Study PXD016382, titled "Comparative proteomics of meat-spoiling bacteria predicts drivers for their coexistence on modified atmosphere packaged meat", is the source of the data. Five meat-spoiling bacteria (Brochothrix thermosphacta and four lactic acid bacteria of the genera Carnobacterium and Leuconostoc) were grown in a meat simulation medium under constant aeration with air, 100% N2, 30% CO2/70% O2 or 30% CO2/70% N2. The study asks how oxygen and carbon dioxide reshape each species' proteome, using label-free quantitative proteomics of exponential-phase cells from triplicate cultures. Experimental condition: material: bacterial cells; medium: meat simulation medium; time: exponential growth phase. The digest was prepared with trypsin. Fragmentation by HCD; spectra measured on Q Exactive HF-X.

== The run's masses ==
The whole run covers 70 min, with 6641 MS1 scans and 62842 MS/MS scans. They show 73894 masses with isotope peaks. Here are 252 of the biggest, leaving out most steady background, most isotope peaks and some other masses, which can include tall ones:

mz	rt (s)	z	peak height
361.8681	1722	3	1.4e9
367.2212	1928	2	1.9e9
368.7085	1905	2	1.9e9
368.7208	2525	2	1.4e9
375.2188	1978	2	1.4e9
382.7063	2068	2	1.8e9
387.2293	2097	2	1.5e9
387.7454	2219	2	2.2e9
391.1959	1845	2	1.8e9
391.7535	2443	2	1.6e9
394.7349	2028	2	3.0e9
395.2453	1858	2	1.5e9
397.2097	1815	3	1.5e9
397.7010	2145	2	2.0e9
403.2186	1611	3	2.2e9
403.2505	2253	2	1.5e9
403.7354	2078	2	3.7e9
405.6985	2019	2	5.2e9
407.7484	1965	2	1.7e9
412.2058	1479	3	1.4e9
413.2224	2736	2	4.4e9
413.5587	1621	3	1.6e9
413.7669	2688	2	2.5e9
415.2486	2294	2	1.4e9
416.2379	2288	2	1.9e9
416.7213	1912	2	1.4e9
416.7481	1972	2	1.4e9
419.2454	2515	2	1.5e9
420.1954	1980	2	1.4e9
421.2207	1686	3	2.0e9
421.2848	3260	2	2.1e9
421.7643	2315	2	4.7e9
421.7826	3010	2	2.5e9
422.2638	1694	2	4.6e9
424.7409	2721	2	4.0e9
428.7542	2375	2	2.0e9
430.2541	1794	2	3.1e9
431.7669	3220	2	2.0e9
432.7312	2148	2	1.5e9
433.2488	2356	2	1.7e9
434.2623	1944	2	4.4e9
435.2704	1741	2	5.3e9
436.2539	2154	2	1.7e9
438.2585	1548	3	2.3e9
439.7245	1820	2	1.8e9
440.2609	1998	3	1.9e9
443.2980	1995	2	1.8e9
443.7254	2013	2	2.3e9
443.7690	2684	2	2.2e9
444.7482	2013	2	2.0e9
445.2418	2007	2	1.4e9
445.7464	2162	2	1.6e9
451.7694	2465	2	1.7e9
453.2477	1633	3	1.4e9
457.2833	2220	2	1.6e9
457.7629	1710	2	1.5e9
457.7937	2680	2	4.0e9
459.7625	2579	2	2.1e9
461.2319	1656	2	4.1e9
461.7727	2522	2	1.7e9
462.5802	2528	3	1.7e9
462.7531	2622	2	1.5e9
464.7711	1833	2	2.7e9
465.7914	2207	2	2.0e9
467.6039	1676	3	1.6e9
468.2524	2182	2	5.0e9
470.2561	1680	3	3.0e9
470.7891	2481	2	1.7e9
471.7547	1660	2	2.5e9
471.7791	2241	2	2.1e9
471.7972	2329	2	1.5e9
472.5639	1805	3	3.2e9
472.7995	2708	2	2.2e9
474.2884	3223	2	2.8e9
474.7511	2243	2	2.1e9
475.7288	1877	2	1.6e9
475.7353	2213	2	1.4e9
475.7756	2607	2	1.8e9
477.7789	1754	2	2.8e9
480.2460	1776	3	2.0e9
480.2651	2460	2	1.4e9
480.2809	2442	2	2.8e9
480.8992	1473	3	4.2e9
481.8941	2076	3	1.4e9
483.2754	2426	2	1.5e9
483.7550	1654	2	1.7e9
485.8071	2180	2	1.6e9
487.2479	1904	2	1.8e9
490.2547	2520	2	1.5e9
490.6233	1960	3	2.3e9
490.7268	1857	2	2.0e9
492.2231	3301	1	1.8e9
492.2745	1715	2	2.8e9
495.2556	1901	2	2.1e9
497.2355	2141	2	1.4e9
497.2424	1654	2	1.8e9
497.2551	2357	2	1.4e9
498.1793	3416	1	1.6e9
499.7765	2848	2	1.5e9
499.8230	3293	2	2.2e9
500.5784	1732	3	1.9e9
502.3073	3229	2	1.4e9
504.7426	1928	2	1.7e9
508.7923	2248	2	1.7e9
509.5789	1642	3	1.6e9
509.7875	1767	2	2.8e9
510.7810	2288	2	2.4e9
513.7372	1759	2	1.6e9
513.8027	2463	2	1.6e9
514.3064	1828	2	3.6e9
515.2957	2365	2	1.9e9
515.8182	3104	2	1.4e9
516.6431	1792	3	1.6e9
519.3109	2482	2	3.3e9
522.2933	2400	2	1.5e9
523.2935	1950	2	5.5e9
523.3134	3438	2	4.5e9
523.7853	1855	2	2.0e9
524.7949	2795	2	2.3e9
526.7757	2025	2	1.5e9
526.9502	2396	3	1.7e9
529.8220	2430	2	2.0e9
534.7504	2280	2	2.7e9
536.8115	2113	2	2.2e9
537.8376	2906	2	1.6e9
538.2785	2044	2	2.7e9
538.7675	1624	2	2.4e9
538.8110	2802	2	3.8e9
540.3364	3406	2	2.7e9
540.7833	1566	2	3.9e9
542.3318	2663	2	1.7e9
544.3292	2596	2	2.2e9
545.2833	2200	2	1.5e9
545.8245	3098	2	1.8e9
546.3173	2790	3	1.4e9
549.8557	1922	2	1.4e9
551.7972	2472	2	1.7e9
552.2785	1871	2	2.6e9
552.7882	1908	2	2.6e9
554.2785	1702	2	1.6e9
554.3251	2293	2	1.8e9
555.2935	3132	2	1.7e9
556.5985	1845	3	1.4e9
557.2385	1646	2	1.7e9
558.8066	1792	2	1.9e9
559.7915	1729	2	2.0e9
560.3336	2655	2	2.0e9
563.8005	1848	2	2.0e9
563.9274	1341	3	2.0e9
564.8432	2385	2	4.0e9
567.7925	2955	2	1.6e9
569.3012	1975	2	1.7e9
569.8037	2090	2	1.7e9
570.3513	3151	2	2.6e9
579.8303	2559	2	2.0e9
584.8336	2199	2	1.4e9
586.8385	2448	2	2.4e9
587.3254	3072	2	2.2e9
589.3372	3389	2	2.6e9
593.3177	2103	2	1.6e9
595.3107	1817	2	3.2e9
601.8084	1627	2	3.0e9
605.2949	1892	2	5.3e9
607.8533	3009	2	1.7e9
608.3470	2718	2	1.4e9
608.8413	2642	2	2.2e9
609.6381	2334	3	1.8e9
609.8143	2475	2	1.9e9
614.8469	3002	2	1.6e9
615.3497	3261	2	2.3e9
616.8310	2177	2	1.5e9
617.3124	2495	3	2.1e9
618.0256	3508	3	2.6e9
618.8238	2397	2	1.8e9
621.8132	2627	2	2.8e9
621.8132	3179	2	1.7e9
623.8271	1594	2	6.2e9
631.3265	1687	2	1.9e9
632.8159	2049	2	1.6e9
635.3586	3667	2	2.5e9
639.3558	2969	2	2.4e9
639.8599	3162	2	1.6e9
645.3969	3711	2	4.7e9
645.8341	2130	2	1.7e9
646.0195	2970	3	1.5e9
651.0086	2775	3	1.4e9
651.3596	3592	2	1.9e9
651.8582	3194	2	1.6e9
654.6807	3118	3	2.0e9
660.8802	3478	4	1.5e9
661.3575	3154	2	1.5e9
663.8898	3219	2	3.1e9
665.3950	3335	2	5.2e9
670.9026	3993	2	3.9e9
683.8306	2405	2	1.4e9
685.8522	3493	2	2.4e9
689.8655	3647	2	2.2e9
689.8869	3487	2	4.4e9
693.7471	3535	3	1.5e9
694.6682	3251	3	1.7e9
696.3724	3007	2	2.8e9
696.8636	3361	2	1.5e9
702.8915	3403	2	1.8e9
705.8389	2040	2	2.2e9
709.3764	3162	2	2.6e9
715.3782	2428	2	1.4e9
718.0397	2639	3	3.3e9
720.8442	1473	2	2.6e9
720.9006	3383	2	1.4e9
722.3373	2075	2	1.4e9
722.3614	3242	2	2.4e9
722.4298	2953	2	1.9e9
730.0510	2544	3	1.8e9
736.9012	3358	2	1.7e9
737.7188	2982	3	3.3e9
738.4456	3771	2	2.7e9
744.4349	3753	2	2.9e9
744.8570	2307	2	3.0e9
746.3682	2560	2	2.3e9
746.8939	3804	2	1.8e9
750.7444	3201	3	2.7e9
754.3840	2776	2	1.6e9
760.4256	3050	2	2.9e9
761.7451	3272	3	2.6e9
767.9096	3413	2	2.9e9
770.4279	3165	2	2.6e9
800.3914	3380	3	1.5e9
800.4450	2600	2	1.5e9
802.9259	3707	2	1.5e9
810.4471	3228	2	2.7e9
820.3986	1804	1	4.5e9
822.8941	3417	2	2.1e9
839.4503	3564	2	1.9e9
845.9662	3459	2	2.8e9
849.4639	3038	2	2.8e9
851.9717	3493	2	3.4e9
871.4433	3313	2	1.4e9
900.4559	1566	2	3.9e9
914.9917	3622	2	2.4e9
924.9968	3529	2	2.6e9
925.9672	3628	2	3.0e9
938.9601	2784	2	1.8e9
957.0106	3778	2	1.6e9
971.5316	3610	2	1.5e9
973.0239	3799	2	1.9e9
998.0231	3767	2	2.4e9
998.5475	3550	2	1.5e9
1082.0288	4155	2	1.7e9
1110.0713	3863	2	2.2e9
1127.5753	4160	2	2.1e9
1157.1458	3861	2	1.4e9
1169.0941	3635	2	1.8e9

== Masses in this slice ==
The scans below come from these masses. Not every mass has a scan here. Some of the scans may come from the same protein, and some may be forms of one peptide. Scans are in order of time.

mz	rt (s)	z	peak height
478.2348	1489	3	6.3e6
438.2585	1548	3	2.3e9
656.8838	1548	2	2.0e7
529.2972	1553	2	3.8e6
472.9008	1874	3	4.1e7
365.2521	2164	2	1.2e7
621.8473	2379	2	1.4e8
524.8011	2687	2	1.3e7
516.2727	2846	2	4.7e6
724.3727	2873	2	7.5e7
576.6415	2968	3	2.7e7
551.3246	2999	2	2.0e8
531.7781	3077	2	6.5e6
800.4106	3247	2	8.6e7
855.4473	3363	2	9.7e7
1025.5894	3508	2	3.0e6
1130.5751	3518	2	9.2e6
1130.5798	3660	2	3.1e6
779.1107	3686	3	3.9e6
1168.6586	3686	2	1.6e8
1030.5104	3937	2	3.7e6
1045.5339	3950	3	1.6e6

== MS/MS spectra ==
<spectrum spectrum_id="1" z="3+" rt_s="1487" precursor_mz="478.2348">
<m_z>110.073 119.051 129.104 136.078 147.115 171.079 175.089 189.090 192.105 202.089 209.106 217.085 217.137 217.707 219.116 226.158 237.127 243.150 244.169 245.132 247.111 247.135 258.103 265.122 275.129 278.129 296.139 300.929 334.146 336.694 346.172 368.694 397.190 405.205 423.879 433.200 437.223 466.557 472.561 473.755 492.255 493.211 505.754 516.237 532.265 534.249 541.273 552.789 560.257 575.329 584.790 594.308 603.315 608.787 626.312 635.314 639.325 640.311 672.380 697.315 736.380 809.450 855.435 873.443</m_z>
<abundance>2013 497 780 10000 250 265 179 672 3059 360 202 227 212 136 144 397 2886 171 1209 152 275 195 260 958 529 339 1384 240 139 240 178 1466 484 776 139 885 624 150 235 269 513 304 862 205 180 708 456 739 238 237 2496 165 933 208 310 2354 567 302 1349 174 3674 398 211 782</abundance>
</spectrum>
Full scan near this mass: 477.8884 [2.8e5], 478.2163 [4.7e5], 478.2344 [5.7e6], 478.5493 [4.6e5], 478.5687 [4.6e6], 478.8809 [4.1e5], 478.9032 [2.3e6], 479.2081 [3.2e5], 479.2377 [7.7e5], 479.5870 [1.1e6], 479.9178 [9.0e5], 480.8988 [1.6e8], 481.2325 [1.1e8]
Best match: YTSAHHPFTM(+15.99)PK
ID confidence: confident
Labelled peaks: 147.115 [y1] | 244.169 [y2] | 492.255 [y4] | 639.325 [y5] | 736.380 [y6] | 368.694 [y6++] | 873.443 [y7] | 437.223 [y7++] | 505.754 [y8++] | 541.273 [y9++] | 584.790 [y10++] | 635.314 [y11++] | 423.879 [y11+++] | 265.122 [b2] | 560.257 [b5] | 697.315 [b6] | 129.104 [y1-H2O] | 226.158 [y2-H2O] | 575.329 [y5-CH4SO] | 672.380 [y6-CH4SO] | 336.694 [y6-CH4SO++] | 855.435 [y7-H2O] | 473.755 [y8-CH4SO++] | 532.265 [y9-H2O++] | 552.789 [y10-CH4SO++] | 603.315 [y11-CH4SO++] | 626.312 [y11-H2O++] | 247.111 [b2-H2O] | 334.146 [b3-H2O] | 237.127 [a2] | 472.561 [parent-NH3+++] | 171.079 [int. TS-H2O] | 189.090 [int. TS] | 209.106 [int. AH] | 217.137 [int. PF-CO] | 245.132 [int. PF] | 247.135 [int. HH-CO] | 275.129 [int. HH] | 278.129 [int. SAH-H2O] | 296.139 [int. SAH] | 397.190 [int. TSAH] | 433.200 [int. SAHH] | 110.073 [H immonium] | 136.078 [Y immonium]

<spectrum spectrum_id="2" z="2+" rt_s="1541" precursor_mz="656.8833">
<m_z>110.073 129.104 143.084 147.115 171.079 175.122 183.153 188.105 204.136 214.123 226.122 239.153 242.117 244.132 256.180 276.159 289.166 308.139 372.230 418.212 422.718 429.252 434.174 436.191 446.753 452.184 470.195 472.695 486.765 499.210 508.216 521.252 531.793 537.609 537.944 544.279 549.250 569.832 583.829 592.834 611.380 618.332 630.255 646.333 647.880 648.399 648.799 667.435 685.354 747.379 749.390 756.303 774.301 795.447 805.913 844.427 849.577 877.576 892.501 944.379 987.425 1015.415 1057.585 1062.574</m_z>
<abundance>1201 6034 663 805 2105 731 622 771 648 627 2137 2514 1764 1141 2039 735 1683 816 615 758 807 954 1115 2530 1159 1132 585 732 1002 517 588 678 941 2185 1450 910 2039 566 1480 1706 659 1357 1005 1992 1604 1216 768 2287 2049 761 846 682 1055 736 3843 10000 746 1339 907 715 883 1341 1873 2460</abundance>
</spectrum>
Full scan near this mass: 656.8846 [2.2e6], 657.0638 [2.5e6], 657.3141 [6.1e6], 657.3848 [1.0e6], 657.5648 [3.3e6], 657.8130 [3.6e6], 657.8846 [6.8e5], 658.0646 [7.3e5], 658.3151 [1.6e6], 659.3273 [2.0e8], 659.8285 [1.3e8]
Best match: VRPSVKPIC(+57.02)EK
ID confidence: confident
Labelled peaks: 147.115 [y1] | 276.159 [y2] | 436.191 [y3] | 646.333 [y5] | 1057.585 [y9] | 256.180 [b2] | 667.435 [b6] | 877.576 [b8] | 583.829 [b10++] | 129.104 [y1-H2O] | 239.153 [b2-NH3] | 849.577 [a8] | 647.880 [parent-H2O++]

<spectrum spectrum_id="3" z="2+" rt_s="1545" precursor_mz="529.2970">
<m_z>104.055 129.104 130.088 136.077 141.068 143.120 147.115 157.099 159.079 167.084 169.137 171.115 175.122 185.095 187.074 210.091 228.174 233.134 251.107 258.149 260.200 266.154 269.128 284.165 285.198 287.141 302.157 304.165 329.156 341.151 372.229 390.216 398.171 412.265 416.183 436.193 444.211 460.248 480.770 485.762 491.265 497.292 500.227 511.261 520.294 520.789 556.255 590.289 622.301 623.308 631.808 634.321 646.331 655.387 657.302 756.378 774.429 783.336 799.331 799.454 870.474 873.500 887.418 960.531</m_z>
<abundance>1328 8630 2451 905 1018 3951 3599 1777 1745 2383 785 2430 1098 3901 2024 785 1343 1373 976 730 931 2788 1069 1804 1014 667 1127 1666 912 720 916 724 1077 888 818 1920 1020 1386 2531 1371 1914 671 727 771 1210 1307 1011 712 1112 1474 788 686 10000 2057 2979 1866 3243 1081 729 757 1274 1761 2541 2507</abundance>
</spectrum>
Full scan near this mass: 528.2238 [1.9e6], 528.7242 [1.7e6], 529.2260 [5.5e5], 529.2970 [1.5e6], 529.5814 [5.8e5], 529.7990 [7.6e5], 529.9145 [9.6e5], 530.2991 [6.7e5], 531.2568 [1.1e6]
Against scan 2, this peptide measures about 255.17 Da lighter. Shared peaks include scan 2's y1, y3 and y5. Shifted by that mass: scan 2's b6 to 412.265 (b4 here).
Best match: PSVKPIC(+57.02)EK
ID confidence: confident
Labelled peaks: 147.115 [y1] | 436.193 [y3] | 646.331 [y5] | 774.429 [y6] | 873.500 [y7] | 960.531 [y8] | 480.770 [y8++] | 185.095 [b2] | 284.165 [b3] | 412.265 [b4] | 129.104 [y1-H2O] | 130.088 [y1-NH3] | 258.149 [y2-H2O] | 167.084 [b2-H2O] | 266.154 [b3-H2O] | 157.099 [a2] | 520.294 [parent-H2O++] | 500.227 [int. PIC(+57.02)E]

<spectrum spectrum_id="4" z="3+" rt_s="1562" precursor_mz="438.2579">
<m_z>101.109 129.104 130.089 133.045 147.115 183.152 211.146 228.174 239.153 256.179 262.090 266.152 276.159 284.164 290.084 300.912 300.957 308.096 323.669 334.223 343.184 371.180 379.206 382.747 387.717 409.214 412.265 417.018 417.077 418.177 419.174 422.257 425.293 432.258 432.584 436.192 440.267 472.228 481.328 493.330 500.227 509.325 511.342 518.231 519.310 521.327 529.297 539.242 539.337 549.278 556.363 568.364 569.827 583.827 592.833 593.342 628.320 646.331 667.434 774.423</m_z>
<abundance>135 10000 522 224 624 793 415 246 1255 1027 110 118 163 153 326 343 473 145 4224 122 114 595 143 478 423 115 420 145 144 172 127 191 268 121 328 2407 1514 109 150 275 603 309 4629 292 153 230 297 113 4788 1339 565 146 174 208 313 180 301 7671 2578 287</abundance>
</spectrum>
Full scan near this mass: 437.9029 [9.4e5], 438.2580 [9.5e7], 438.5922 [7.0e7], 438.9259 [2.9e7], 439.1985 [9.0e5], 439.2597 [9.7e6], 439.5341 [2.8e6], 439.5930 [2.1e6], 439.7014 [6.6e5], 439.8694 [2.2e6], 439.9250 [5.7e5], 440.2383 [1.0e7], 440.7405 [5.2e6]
Same neutral mass as scan 2, in a different charge state and at about the same time. Shared peaks include that scan's b2, b6, b10++, y1, y2, y3 and y5.
Best match: VRPSVKPIC(+57.02)EK
ID confidence: confident
Labelled peaks: 147.115 [y1] | 276.159 [y2] | 436.192 [y3] | 549.278 [y4] | 646.331 [y5] | 323.669 [y5++] | 774.423 [y6] | 387.717 [y6++] | 529.297 [y9++] | 256.179 [b2] | 440.267 [b4] | 539.337 [b5] | 667.434 [b6] | 334.223 [b6++] | 382.747 [b7++] | 519.310 [b9++] | 583.827 [b10++] | 129.104 [y1-H2O] | 130.089 [y1-NH3] | 418.177 [y3-H2O] | 628.320 [y5-H2O] | 379.206 [y6-NH3++] | 239.153 [b2-NH3] | 422.257 [b4-H2O] | 521.327 [b5-H2O] | 511.342 [a5] | 432.258 [parent-H2O+++] | 432.584 [parent-NH3+++] | 183.152 [int. PI-CO] | 211.146 [int. PI] | 228.174 [int. VK] | 262.090 [int. C(+57.02)E-CO] | 266.152 [int. PSV-H2O] | 284.164 [int. PSV] | 290.084 [int. C(+57.02)E] | 371.180 [int. PIC(+57.02)] | 500.227 [int. PIC(+57.02)E] | 101.109 [K immonium] | 133.045 [C(cam) immonium]

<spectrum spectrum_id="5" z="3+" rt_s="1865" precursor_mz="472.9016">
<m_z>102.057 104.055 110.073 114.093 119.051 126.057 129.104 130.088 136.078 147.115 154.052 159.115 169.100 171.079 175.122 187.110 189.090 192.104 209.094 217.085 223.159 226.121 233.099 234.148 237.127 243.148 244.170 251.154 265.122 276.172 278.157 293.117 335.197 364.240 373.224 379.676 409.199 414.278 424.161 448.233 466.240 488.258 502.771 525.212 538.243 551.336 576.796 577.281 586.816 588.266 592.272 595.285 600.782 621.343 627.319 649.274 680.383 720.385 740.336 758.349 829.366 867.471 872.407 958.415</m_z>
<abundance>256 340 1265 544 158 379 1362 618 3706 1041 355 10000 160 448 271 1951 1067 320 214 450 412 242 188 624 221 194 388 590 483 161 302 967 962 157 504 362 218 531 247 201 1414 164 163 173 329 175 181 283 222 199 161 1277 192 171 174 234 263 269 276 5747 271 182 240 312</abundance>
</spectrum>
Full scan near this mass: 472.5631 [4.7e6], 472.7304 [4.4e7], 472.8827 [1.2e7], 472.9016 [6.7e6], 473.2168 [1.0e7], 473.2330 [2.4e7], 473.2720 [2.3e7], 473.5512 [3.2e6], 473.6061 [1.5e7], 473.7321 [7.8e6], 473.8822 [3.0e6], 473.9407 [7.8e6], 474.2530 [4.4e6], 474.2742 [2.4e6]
Compared with scan 1, the neutral mass is about 16.00 Da lighter. The peaks in common include scan 1's b2, y1 and y2. Moved by the same mass, divided by the ion's charge: that scan's y6 to 720.385, y10++ to 576.796, y11++ to 627.319.
Best match: YTSAHHPFTMPK
ID confidence: probable
Labelled peaks: 147.115 [y1] | 244.170 [y2] | 720.385 [y6] | 576.796 [y10++] | 627.319 [y11++] | 265.122 [b2] | 129.104 [y1-H2O] | 130.088 [y1-NH3] | 237.127 [a2] | 104.055 [M immonium] | 110.073 [H immonium] | 136.078 [Y immonium]
Another precursor seems to contribute: SENKEYQEMMK, charge 3, m/z 472.88; its peaks: 217.085 [b2] | 278.157 [y2] | 409.199 [y3] | 538.243 [y4] | 829.366 [y6] | 958.415 [y7]

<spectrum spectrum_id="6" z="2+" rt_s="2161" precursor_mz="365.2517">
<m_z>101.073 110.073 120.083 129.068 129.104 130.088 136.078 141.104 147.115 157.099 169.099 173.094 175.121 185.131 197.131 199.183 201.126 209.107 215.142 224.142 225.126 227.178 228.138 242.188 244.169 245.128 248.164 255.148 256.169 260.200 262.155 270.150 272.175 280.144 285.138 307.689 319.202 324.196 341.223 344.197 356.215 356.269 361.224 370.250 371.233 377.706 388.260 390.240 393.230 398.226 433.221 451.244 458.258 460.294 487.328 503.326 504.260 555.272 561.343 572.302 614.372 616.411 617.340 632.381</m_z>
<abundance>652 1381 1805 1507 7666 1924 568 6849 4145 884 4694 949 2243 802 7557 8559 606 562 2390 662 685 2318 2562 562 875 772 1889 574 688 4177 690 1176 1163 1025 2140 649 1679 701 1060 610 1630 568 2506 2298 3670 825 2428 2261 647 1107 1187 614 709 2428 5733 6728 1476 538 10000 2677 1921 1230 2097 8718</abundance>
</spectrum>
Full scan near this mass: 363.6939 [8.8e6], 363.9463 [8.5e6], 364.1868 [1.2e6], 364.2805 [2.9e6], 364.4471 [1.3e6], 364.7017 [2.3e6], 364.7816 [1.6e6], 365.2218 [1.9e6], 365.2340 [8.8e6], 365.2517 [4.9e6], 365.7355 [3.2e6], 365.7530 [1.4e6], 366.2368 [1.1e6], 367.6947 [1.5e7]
Best match: LIIAATK
ID confidence: probable
Competing matches: LLIAATK [unlikely]
The I/L forms fit the peaks equally well.
Labelled peaks (top candidate): 147.115 [y1] | 248.164 [y2] | 319.202 [y3] | 390.240 [y4] | 503.326 [y5] | 616.411 [y6] | 227.178 [b2] | 129.104 [y1-H2O] | 130.088 [y1-NH3] | 199.183 [a2] | 256.169 [int. IAA]

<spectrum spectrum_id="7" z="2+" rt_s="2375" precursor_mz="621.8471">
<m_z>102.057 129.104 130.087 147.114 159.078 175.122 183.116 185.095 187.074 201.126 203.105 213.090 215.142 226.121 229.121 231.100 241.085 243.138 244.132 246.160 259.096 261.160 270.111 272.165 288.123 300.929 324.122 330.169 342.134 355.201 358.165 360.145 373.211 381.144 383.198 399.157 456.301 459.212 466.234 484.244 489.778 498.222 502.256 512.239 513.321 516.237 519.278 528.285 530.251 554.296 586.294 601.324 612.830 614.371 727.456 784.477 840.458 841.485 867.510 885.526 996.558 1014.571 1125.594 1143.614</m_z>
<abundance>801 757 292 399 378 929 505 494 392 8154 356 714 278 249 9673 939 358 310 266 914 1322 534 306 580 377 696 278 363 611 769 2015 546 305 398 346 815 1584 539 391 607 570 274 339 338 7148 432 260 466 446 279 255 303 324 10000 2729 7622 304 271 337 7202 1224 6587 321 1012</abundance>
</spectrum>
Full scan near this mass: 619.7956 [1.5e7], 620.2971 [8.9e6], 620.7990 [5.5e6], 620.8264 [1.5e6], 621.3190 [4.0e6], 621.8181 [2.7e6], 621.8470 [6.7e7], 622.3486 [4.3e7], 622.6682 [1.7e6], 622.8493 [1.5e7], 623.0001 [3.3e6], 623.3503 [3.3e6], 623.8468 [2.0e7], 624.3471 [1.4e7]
Best match: VEETGLTGPIAR
ID confidence: confident
Labelled peaks: 175.122 [y1] | 246.160 [y2] | 456.301 [y4] | 513.321 [y5] | 614.371 [y6] | 727.456 [y7] | 784.477 [y8] | 885.526 [y9] | 1014.571 [y10] | 1143.614 [y11] | 229.121 [b2] | 358.165 [b3] | 459.212 [b4] | 516.237 [b5] | 867.510 [y9-H2O] | 996.558 [y10-H2O] | 1125.594 [y11-H2O] | 498.222 [b5-H2O] | 201.126 [a2] | 330.169 [a3] | 159.078 [int. TG] | 203.105 [int. ET-CO] | 213.090 [int. ET-H2O] | 215.142 [int. LT] | 231.100 [int. ET] | 241.085 [int. EE-H2O] | 259.096 [int. EE] | 270.111 [int. ETG-H2O] | 272.165 [int. TGL] | 288.123 [int. ETG] | 342.134 [int. EET-H2O] | 360.145 [int. EET] | 373.211 [int. TGLT] | 102.057 [E immonium]

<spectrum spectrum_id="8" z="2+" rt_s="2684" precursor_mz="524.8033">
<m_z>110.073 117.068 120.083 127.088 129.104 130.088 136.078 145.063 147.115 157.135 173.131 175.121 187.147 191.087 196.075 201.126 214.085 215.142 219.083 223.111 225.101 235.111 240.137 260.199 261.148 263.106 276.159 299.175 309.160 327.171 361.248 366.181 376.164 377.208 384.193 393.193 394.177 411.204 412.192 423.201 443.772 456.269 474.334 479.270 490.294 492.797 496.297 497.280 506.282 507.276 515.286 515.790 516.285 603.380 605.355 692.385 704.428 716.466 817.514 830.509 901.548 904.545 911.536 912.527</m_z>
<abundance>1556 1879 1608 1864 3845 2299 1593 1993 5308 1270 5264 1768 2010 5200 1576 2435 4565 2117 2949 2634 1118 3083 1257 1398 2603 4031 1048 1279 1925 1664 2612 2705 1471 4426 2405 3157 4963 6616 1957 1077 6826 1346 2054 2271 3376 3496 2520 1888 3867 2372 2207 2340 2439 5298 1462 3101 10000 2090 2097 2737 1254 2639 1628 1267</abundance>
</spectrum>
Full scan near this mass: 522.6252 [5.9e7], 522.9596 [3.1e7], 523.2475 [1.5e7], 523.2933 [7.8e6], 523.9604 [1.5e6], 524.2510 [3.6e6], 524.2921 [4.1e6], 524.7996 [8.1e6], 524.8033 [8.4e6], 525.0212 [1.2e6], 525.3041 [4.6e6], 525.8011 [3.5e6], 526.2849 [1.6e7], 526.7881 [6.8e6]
Best match: GSSLTLLTEK
ID confidence: confident
Labelled peaks: 147.115 [y1] | 276.159 [y2] | 377.208 [y3] | 490.294 [y4] | 603.380 [y5] | 704.428 [y6] | 817.514 [y7] | 904.545 [y8] | 496.297 [y9++] | 145.063 [b2] | 129.104 [y1-H2O] | 130.088 [y1-NH3] | 443.772 [y8-H2O++] | 214.085 [b3-H2O] | 327.171 [b4-H2O] | 117.068 [a2]

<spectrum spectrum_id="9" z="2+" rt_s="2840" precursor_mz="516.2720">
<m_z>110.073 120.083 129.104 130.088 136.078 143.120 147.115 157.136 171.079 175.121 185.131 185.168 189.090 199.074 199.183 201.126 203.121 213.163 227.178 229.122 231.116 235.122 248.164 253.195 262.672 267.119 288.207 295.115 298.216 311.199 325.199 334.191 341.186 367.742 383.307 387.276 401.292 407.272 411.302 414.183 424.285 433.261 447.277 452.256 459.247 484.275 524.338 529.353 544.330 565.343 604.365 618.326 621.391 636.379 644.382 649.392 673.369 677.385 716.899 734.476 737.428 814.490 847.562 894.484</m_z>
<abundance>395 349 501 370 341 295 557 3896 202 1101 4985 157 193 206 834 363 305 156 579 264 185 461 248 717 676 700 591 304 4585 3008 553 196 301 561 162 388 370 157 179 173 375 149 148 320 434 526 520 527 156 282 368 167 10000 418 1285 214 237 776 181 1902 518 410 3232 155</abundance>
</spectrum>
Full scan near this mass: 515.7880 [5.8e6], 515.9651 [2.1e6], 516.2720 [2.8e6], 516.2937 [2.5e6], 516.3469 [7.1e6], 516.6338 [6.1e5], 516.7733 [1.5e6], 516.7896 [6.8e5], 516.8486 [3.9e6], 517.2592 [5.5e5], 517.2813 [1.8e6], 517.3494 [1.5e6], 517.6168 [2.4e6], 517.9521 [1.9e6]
Best match: M(+15.99)FTALGFTK
ID confidence: probable
Labelled peaks: 147.115 [y1] | 248.164 [y2] | 452.256 [y4] | 565.343 [y5] | 636.379 [y6] | 737.428 [y7] | 295.115 [b2] | 129.104 [y1-H2O] | 130.088 [y1-NH3] | 231.116 [b2-CH4SO] | 267.119 [a2] | 484.275 [parent-CH4SO++] | 120.083 [F immonium]
Another precursor seems to contribute: ESGLDQLIR, charge 2, m/z 515.79; its peaks: 175.121 [y1] | 288.207 [y2] | 401.292 [y3] | 529.353 [y4] | 644.382 [y5] | 814.490 [y7]

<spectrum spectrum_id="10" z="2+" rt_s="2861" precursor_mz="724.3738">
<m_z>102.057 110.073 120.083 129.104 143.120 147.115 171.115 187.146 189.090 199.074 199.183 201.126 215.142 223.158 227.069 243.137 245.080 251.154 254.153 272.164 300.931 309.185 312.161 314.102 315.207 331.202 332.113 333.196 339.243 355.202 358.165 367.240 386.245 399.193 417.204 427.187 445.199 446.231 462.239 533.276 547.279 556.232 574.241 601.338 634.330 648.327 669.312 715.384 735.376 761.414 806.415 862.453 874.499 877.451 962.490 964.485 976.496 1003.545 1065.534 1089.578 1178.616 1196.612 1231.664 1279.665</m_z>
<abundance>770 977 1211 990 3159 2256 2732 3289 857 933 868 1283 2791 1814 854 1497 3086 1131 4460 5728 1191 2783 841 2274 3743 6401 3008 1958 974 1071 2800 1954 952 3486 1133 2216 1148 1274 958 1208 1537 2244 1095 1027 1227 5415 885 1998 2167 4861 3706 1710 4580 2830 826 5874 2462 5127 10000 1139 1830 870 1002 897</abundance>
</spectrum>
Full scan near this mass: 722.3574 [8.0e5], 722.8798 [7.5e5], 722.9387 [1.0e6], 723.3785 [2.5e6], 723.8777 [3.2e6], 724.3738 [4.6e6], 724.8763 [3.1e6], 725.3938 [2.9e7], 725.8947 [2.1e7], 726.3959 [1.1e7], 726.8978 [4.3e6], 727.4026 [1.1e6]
Best match: ESDIELLTTDPSK
ID confidence: confident
Labelled peaks: 147.115 [y1] | 331.202 [y3] | 446.231 [y4] | 547.279 [y5] | 648.327 [y6] | 761.414 [y7] | 874.499 [y8] | 1003.545 [y9] | 1231.664 [y11] | 332.113 [b3] | 445.199 [b4] | 574.241 [b5] | 129.104 [y1-H2O] | 199.074 [b2-H2O] | 314.102 [b3-H2O] | 427.187 [b4-H2O] | 556.232 [b5-H2O] | 669.312 [b6-H2O] | 102.057 [a1] | 189.090 [a2] | 417.204 [a4] | 358.165 [int. DIE]

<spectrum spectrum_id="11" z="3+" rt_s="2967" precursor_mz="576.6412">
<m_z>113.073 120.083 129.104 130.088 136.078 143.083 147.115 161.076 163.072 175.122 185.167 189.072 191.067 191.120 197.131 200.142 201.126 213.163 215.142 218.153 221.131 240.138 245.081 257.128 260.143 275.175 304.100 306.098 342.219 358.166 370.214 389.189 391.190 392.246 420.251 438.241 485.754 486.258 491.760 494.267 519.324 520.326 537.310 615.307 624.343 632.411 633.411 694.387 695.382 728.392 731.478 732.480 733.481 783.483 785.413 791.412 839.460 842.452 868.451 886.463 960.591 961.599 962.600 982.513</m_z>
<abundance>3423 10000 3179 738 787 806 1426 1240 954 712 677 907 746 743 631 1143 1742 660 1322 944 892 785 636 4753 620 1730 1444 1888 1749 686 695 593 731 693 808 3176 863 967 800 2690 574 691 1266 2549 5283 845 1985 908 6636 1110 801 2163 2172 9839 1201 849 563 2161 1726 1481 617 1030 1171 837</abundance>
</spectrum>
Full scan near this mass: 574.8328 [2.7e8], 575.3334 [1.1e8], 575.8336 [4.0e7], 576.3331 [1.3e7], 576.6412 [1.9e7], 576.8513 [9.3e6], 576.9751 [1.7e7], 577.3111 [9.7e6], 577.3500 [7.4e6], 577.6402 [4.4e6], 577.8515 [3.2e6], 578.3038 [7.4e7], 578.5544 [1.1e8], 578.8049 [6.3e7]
Best match: KEIDELGTFASVYGAK
ID confidence: confident
Labelled peaks: 147.115 [y1] | 218.153 [y2] | 275.175 [y3] | 438.241 [y4] | 537.310 [y5] | 624.343 [y6] | 695.382 [y7] | 842.452 [y8] | 486.258 [b4] | 615.307 [b5] | 728.392 [b6] | 785.413 [b7] | 886.463 [b8] | 129.104 [y1-H2O] | 130.088 [y1-NH3] | 200.142 [y2-H2O] | 201.126 [y2-NH3] | 982.513 [y10-H2O] | 491.760 [y10-H2O++] | 240.138 [b2-H2O] | 868.451 [b8-H2O] | 245.081 [int. DE] | 358.166 [int. EID] | 120.083 [F immonium] | 136.078 [Y immonium]

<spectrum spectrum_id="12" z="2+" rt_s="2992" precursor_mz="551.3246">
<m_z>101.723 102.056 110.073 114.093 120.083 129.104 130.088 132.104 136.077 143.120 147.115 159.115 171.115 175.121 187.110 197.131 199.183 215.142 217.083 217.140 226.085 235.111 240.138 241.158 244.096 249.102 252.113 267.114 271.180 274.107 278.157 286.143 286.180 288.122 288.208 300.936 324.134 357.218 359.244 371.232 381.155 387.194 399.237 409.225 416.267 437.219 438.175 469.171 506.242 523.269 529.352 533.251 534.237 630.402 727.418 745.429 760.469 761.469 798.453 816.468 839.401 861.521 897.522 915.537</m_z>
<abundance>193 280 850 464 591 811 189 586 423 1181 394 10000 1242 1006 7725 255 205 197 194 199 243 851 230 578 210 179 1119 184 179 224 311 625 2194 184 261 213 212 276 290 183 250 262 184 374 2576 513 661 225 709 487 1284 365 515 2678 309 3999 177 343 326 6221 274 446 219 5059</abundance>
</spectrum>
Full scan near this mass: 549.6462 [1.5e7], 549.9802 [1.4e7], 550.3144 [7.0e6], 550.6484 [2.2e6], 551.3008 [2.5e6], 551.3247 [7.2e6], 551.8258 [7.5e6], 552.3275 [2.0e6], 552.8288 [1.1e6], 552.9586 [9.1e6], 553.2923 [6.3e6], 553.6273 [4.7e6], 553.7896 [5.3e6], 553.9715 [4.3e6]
Best match: SVVADTLGALR
ID confidence: confident
Labelled peaks: 175.121 [y1] | 288.208 [y2] | 359.244 [y3] | 416.267 [y4] | 529.352 [y5] | 630.402 [y6] | 745.429 [y7] | 816.468 [y8] | 915.537 [y9] | 187.110 [b2] | 286.180 [b3] | 357.218 [b4] | 271.180 [y2-NH3] | 399.237 [y4-NH3] | 727.418 [y7-H2O] | 798.453 [y8-H2O] | 897.522 [y9-H2O] | 159.115 [a2] | 143.120 [int. VA-CO] | 171.115 [int. VA] | 197.131 [int. TL-H2O] | 215.142 [int. TL] | 217.083 [int. DT] | 286.143 [int. VAD] | 288.122 [int. ADT] | 387.194 [int. VADT]

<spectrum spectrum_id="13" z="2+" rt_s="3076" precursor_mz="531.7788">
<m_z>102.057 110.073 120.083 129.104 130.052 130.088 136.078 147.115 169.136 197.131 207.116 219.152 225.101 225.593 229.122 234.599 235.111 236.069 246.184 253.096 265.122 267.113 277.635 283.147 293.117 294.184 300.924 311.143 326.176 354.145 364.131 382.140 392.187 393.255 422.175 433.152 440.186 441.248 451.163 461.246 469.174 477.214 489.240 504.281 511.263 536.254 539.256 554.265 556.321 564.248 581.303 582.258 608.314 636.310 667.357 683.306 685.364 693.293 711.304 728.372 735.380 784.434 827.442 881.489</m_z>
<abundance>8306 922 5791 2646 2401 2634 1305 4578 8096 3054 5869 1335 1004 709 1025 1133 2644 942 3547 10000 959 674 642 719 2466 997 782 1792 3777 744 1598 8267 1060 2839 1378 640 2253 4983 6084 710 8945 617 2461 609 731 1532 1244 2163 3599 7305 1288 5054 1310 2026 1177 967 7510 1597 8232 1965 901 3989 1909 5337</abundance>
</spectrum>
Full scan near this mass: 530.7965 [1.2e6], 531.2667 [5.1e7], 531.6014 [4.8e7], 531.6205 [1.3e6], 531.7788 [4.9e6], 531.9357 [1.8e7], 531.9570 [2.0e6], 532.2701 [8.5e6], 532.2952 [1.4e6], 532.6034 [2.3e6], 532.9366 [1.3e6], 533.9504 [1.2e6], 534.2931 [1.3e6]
Best match: SFVFTGEFK isolated at M+1
ID confidence: probable
Labelled peaks: 147.115 [y1] | 294.184 [y2] | 581.303 [y5] | 728.372 [y6] | 827.442 [y7] | 235.111 [b2] | 129.104 [y1-H2O] | 130.088 [y1-NH3] | 207.116 [a2] | 102.057 [E immonium] | 120.083 [F immonium]

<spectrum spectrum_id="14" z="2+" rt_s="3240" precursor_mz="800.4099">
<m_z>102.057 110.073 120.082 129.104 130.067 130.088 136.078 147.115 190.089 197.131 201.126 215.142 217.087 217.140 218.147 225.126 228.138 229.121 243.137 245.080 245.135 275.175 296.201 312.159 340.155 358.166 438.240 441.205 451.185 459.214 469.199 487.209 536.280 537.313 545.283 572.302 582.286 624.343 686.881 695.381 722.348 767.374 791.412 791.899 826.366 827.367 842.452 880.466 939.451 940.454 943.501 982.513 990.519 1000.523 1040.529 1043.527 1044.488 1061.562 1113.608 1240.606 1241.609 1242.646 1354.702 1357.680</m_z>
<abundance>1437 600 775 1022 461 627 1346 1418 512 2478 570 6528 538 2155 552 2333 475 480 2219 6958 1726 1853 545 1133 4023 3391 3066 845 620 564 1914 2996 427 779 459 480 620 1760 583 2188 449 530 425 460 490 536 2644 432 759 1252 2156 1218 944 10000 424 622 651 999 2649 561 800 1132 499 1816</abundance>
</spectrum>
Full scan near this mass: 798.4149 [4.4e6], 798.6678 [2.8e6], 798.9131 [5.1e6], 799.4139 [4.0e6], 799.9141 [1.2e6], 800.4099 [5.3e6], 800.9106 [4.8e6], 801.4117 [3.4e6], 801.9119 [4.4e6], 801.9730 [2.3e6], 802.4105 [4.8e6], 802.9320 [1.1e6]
Compared with scan 11, this peptide measures about 128.10 Da lighter. Recurring here: that scan's y1, y3, y4, y5, y6, y7 and y8. Moved by the same mass: scan 11's b4 to 358.166 (b3 here), b5 to 487.209 (b4 here).
Best match: EIDELGTFASVYGAK
ID confidence: confident
Labelled peaks: 147.115 [y1] | 275.175 [y3] | 438.240 [y4] | 537.313 [y5] | 624.343 [y6] | 695.381 [y7] | 842.452 [y8] | 943.501 [y9] | 1000.523 [y10] | 1113.608 [y11] | 1242.646 [y12] | 1357.680 [y13] | 243.137 [b2] | 358.166 [b3] | 487.209 [b4] | 129.104 [y1-H2O] | 130.088 [y1-NH3] | 201.126 [y2-NH3] | 982.513 [y10-H2O] | 225.126 [b2-H2O] | 340.155 [b3-H2O] | 469.199 [b4-H2O] | 582.286 [b5-H2O] | 102.057 [a1] | 215.142 [a2] | 459.214 [a4] | 791.899 [parent-NH3++] | 229.121 [int. ID] | 245.080 [int. DE] | 120.082 [F immonium] | 136.078 [Y immonium]

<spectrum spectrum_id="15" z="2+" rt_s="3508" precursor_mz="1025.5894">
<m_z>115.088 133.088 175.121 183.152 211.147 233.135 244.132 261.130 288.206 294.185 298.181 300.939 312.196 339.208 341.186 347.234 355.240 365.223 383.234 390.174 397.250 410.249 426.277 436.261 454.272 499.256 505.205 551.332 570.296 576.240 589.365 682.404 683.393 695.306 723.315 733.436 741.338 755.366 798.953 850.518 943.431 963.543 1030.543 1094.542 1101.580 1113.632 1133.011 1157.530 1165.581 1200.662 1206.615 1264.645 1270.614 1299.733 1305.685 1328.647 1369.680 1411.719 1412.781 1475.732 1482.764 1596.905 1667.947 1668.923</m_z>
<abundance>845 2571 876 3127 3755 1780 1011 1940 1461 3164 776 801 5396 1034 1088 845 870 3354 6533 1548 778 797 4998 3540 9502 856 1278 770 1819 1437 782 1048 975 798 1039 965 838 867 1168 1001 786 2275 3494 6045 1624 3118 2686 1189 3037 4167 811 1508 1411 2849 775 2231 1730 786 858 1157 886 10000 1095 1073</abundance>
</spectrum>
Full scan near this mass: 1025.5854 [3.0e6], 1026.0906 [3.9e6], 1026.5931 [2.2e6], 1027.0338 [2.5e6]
Best match: PLTAAPSIVSPAQLDELSIK
ID confidence: confident
Labelled peaks: 347.234 [y3] | 589.365 [y5] | 1113.632 [y10] | 1200.662 [y11] | 1299.733 [y12] | 1596.905 [y15] | 798.953 [y15++] | 1667.947 [y16] | 211.147 [b2] | 312.196 [b3] | 383.234 [b4] | 454.272 [b5] | 551.332 [b6] | 850.518 [b9] | 294.185 [b3-H2O] | 365.223 [b4-H2O] | 436.261 [b5-H2O] | 733.436 [b8-H2O] | 183.152 [a2] | 355.240 [a4] | 426.277 [a5] | 244.132 [int. TAA] | 298.181 [int. PSI] | 341.186 [int. TAAP] | 397.250 [int. PSIV]

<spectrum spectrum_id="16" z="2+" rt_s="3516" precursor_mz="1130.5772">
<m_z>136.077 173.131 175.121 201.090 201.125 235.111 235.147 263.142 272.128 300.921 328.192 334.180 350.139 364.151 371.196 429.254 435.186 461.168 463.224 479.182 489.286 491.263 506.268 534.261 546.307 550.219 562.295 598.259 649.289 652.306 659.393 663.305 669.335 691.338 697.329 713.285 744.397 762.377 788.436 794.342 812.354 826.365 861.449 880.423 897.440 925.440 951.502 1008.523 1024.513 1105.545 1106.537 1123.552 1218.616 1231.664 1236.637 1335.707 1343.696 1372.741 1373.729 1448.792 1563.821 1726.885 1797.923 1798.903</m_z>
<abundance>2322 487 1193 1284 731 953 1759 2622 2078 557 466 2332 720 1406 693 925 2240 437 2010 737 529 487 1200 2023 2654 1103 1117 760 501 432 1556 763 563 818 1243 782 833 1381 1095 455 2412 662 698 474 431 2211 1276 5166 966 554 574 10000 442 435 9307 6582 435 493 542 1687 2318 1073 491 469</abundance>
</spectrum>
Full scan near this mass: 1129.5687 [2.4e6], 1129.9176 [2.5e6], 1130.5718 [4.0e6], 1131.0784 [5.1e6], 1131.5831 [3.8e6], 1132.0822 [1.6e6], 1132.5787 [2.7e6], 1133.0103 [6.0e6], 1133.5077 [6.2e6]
Best match: VYAEAYDIVLN(+0.98)GYELGGGSLR
ID confidence: confident
Labelled peaks: 175.121 [y1] | 489.286 [y5] | 546.307 [y6] | 659.393 [y7] | 788.436 [y8] | 951.502 [y9] | 1008.523 [y10] | 1123.552 [y11] | 1236.637 [y12] | 1335.707 [y13] | 1448.792 [y14] | 1563.821 [y15] | 1726.885 [y16] | 1797.923 [y17] | 263.142 [b2] | 334.180 [b3] | 463.224 [b4] | 534.261 [b5] | 697.329 [b6] | 812.354 [b7] | 925.440 [b8] | 1024.513 [b9] | 1105.545 [y11-H2O] | 1218.616 [y12-H2O] | 794.342 [b7-H2O] | 235.147 [a2] | 506.268 [a5] | 669.335 [a6] | 897.440 [a8] | 173.131 [int. SL-CO] | 201.090 [int. AE] | 201.125 [int. SL] | 235.111 [int. YA] | 272.128 [int. AEA] | 328.192 [int. DIV] | 350.139 [int. AYD] | 479.182 [int. EAYD] | 136.077 [Y immonium]

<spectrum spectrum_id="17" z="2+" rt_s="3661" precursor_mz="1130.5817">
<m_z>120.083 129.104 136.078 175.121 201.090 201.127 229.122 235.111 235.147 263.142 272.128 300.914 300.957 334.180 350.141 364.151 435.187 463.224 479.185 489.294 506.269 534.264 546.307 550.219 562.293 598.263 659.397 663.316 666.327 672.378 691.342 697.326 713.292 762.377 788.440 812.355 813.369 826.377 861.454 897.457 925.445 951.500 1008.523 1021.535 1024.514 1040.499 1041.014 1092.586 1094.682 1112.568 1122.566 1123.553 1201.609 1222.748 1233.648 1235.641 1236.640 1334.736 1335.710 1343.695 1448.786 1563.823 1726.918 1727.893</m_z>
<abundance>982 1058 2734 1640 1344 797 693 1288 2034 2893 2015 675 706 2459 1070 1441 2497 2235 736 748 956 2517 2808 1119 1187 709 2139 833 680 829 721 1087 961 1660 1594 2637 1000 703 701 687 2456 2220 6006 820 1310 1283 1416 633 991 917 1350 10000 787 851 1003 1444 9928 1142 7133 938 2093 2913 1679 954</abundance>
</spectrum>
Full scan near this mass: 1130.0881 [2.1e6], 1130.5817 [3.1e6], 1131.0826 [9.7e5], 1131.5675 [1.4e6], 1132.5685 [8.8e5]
Same precursor as scan 16, but 2 min later. The peaks in common include scan 16's y8, y9, y10, y11, y12, y13, y14 and y15.
Best match: VYAEAYDIVLN(+0.98)GYELGGGSLR
ID confidence: confident
Labelled peaks: 175.121 [y1] | 546.307 [y6] | 659.397 [y7] | 788.440 [y8] | 951.500 [y9] | 1008.523 [y10] | 1123.553 [y11] | 1236.640 [y12] | 1335.710 [y13] | 1448.786 [y14] | 1563.823 [y15] | 263.142 [b2] | 334.180 [b3] | 463.224 [b4] | 534.264 [b5] | 697.326 [b6] | 812.355 [b7] | 925.445 [b8] | 1024.514 [b9] | 235.147 [a2] | 506.269 [a5] | 201.090 [int. AE] | 201.127 [int. SL] | 229.122 [int. DI] | 235.111 [int. YA] | 272.128 [int. AEA] | 350.141 [int. AYD] | 479.185 [int. EAYD] | 136.078 [Y immonium]

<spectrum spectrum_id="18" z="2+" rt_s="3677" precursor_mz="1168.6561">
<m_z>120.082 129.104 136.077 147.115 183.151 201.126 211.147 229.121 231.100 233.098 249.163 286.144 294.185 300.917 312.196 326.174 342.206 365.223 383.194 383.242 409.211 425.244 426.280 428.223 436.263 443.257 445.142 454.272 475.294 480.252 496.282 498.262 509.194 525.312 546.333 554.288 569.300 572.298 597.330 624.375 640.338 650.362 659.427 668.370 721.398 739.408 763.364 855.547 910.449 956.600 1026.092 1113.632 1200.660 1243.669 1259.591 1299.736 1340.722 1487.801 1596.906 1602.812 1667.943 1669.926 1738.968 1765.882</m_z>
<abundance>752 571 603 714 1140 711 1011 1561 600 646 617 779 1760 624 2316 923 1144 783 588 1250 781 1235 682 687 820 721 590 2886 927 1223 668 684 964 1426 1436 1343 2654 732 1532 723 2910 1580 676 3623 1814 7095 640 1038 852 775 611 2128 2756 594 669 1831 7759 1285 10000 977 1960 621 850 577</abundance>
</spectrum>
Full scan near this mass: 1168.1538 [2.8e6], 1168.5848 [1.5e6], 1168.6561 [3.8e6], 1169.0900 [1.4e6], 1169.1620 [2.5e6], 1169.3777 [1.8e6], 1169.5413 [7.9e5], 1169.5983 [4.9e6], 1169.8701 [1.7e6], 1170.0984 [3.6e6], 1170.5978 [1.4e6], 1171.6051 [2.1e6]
Best match: AVDPLTAAPSIVSPAQLDELSIK isolated at M+1
ID confidence: probable
Labelled peaks: 147.115 [y1] | 1113.632 [y10] | 1200.660 [y11] | 1299.736 [y12] | 650.362 [y12++] | 1596.906 [y15] | 1667.943 [y16] | 1738.968 [y17] | 286.144 [b3] | 383.194 [b4] | 496.282 [b5] | 597.330 [b6] | 668.370 [b7] | 739.408 [b8] | 129.104 [y1-H2O] | 721.398 [b8-H2O] | 294.185 [int. PLT-H2O] | 312.196 [int. PLT] | 326.174 [int. DPL] | 425.244 [int. VDPL] | 428.223 [int. AQLD] | 443.257 [int. ELSI] | 454.272 [int. PLTAA]

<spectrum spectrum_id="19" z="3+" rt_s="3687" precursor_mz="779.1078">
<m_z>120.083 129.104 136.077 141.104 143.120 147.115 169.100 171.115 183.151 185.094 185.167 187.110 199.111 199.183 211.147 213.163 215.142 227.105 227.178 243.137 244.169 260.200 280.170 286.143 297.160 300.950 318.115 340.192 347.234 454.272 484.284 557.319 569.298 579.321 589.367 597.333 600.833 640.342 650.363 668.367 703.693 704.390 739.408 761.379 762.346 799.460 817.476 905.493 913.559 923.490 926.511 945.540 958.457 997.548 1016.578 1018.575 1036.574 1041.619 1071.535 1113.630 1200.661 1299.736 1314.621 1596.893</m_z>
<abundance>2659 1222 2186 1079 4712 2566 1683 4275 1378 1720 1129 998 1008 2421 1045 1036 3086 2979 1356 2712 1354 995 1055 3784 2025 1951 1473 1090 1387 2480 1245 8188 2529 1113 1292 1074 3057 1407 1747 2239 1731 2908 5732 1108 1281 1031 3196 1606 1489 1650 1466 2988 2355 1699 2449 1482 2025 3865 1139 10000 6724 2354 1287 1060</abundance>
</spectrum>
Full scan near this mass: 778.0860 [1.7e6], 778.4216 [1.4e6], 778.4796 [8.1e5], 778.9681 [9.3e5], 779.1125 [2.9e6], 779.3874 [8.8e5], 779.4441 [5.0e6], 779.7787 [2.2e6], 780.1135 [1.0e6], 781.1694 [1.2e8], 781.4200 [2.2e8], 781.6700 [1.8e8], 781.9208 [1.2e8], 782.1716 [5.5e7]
Against scan 15, the neutral mass is about 285.14 Da heavier. Shared peaks include that scan's y3, y5, y10, y11, y12 and y15. Moved by the same mass: that scan's b3 to 597.333 (b6 here), b4 to 668.367 (b7 here), b5 to 739.408 (b8 here).
Best match: AVDPLTAAPSIVSPAQLDELSIK
ID confidence: confident
Labelled peaks: 147.115 [y1] | 260.200 [y2] | 347.234 [y3] | 589.367 [y5] | 704.390 [y6] | 817.476 [y7] | 945.540 [y8] | 1016.578 [y9] | 1113.630 [y10] | 557.319 [y10++] | 1200.661 [y11] | 600.833 [y11++] | 1299.736 [y12] | 650.363 [y12++] | 1596.893 [y15] | 171.115 [b2] | 286.143 [b3] | 597.333 [b6] | 668.367 [b7] | 739.408 [b8] | 923.490 [b10] | 1036.574 [b11] | 129.104 [y1-H2O] | 799.460 [y7-H2O] | 579.321 [b6-H2O] | 905.493 [b10-H2O] | 1018.575 [b11-H2O] | 143.120 [a2] | 141.104 [int. AP-CO] | 169.100 [int. AP] | 183.151 [int. PL-CO] | 185.094 [int. PS] | 185.167 [int. IV-CO] | 187.110 [int. VS] | 211.147 [int. PL] | 213.163 [int. IV] | 215.142 [int. LT] | 243.137 [int. EL] | 297.160 [int. PAQ] | 454.272 [int. PLTAA] | 484.284 [int. PSIVS]

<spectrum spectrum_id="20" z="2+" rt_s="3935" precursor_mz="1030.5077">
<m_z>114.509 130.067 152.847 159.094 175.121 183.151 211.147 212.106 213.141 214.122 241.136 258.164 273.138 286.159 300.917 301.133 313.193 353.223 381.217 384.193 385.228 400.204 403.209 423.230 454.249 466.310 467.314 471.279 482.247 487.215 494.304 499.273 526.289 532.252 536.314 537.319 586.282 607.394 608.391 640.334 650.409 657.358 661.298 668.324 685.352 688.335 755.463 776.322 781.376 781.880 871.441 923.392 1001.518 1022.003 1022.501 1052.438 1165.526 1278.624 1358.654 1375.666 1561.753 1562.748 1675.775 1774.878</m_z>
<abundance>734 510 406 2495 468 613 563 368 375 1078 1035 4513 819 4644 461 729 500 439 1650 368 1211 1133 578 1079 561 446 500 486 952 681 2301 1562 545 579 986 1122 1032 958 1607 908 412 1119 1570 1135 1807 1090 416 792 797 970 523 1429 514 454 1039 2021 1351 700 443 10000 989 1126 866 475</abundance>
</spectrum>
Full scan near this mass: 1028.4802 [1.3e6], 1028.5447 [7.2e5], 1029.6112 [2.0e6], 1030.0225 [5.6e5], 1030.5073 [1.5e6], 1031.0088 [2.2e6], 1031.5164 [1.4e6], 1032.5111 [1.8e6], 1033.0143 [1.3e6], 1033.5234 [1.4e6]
Best match: WVVNWPLLEFDEENNR
ID confidence: confident
Labelled peaks: 175.121 [y1] | 403.209 [y3] | 532.252 [y4] | 661.298 [y5] | 776.322 [y6] | 923.392 [y7] | 1052.438 [y8] | 1165.526 [y9] | 1375.666 [y11] | 688.335 [y11++] | 1561.753 [y12] | 781.376 [y12++] | 1675.775 [y13] | 286.159 [b2] | 385.228 [b3] | 499.273 [b4] | 685.352 [b5] | 482.247 [b4-NH3] | 668.324 [b5-NH3] | 258.164 [a2] | 471.279 [a4] | 657.358 [a5] | 1022.003 [parent-NH3++] | 183.151 [int. PL-CO] | 211.147 [int. PL] | 214.122 [int. VN] | 273.138 [int. NW-CO] | 301.133 [int. NW] | 313.193 [int. VVN] | 400.204 [int. VNW] | 159.094 [W immonium] | 781.880 [y12++ isotope] | 1022.501 [parent-NH3++ isotope] | 1562.748 [y12 isotope]

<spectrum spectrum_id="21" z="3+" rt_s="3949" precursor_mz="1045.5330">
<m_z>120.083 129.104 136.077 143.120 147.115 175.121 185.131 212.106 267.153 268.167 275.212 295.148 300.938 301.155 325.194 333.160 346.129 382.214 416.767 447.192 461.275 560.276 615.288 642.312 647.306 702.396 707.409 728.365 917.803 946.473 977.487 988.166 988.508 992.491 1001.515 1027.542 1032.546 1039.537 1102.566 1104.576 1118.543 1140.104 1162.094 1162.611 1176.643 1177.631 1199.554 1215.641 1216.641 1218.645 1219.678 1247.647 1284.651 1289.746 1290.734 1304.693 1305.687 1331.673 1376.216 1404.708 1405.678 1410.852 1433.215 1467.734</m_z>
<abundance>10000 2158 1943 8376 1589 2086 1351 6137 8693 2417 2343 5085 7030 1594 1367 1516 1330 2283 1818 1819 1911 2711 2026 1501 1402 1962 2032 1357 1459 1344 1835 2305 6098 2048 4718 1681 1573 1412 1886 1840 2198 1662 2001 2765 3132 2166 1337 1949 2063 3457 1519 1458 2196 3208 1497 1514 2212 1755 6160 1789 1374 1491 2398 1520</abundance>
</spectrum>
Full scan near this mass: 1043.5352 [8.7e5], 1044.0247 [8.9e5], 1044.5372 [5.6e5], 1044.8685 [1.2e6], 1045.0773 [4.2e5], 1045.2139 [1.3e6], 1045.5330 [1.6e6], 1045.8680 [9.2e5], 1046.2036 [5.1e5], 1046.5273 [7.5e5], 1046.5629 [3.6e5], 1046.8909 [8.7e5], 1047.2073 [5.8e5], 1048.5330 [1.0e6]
Best match: FFTEDSETIIQAM(+15.99)DAEAGDLLLFVADKK isolated at M+1
ID confidence: probable
Labelled peaks: 147.115 [y1] | 275.212 [y2] | 461.275 [y4] | 707.409 [y6] | 1289.746 [y12] | 1032.546 [y19++] | 1247.647 [y23++] | 295.148 [b2] | 129.104 [y1-H2O] | 267.153 [a2] | 346.129 [int. TED] | 120.083 [F immonium]

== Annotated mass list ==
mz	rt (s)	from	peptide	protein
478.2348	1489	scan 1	YTSAHHPFTM(+15.99)PK	aspS
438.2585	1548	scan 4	VRPSVKPIC(+57.02)EK	rpmJ
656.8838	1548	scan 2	VRPSVKPIC(+57.02)EK	rpmJ
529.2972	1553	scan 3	PSVKPIC(+57.02)EK	rpmJ
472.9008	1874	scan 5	YTSAHHPFTMPK	aspS
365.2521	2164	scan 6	LIIAATK	Exonuclease domain-containing protein (A0AAW9JTM4)
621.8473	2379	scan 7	VEETGLTGPIAR	aspS
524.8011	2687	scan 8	GSSLTLLTEK	Exonuclease domain-containing protein (A0AAW9JTM4)
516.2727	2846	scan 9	M(+15.99)FTALGFTK	aspS
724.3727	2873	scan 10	ESDIELLTTDPSK	aspS
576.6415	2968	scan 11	KEIDELGTFASVYGAK	aspS
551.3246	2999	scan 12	SVVADTLGALR	aspS
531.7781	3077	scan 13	SFVFTGEFK isolated at M+1	Exonuclease domain-containing protein (A0AAW9JTM4)
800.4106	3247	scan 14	EIDELGTFASVYGAK	aspS
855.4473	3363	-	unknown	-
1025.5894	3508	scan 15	PLTAAPSIVSPAQLDELSIK	aspS
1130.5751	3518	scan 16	VYAEAYDIVLN(+0.98)GYELGGGSLR	aspS
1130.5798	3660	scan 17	VYAEAYDIVLN(+0.98)GYELGGGSLR	aspS
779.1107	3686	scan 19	AVDPLTAAPSIVSPAQLDELSIK	aspS
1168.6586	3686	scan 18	AVDPLTAAPSIVSPAQLDELSIK isolated at M+1	aspS
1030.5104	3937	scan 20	WVVNWPLLEFDEENNR	aspS
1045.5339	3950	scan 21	FFTEDSETIIQAM(+15.99)DAEAGDLLLFVADKK isolated at M+1	aspS

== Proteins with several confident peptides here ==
- Scans 1, 5, 7, 9, 10, 11, 12, 14, 15, 16, 17, 18, 19, 20 and 21: 12 peptides of Aspartate--tRNA(Asp/Asn) ligase (aspS, A0AAW9K0X2). These scans cover residues 338-353, 360-410, 429-490, 500-508 and 561-583 of its 594 residues.
- Scans 2, 3 and 4: 2 peptides of Large ribosomal subunit protein bL36 (rpmJ, A0AAW9K7P8). These scans cover residues 3-13 of its 37 residues.
- Scans 6, 8 and 13: 3 peptides of Exonuclease domain-containing protein (RAK27_09475, A0AAW9JTM4). These scans cover residues 167-173, 240-248 and 305-314 of its 320 residues.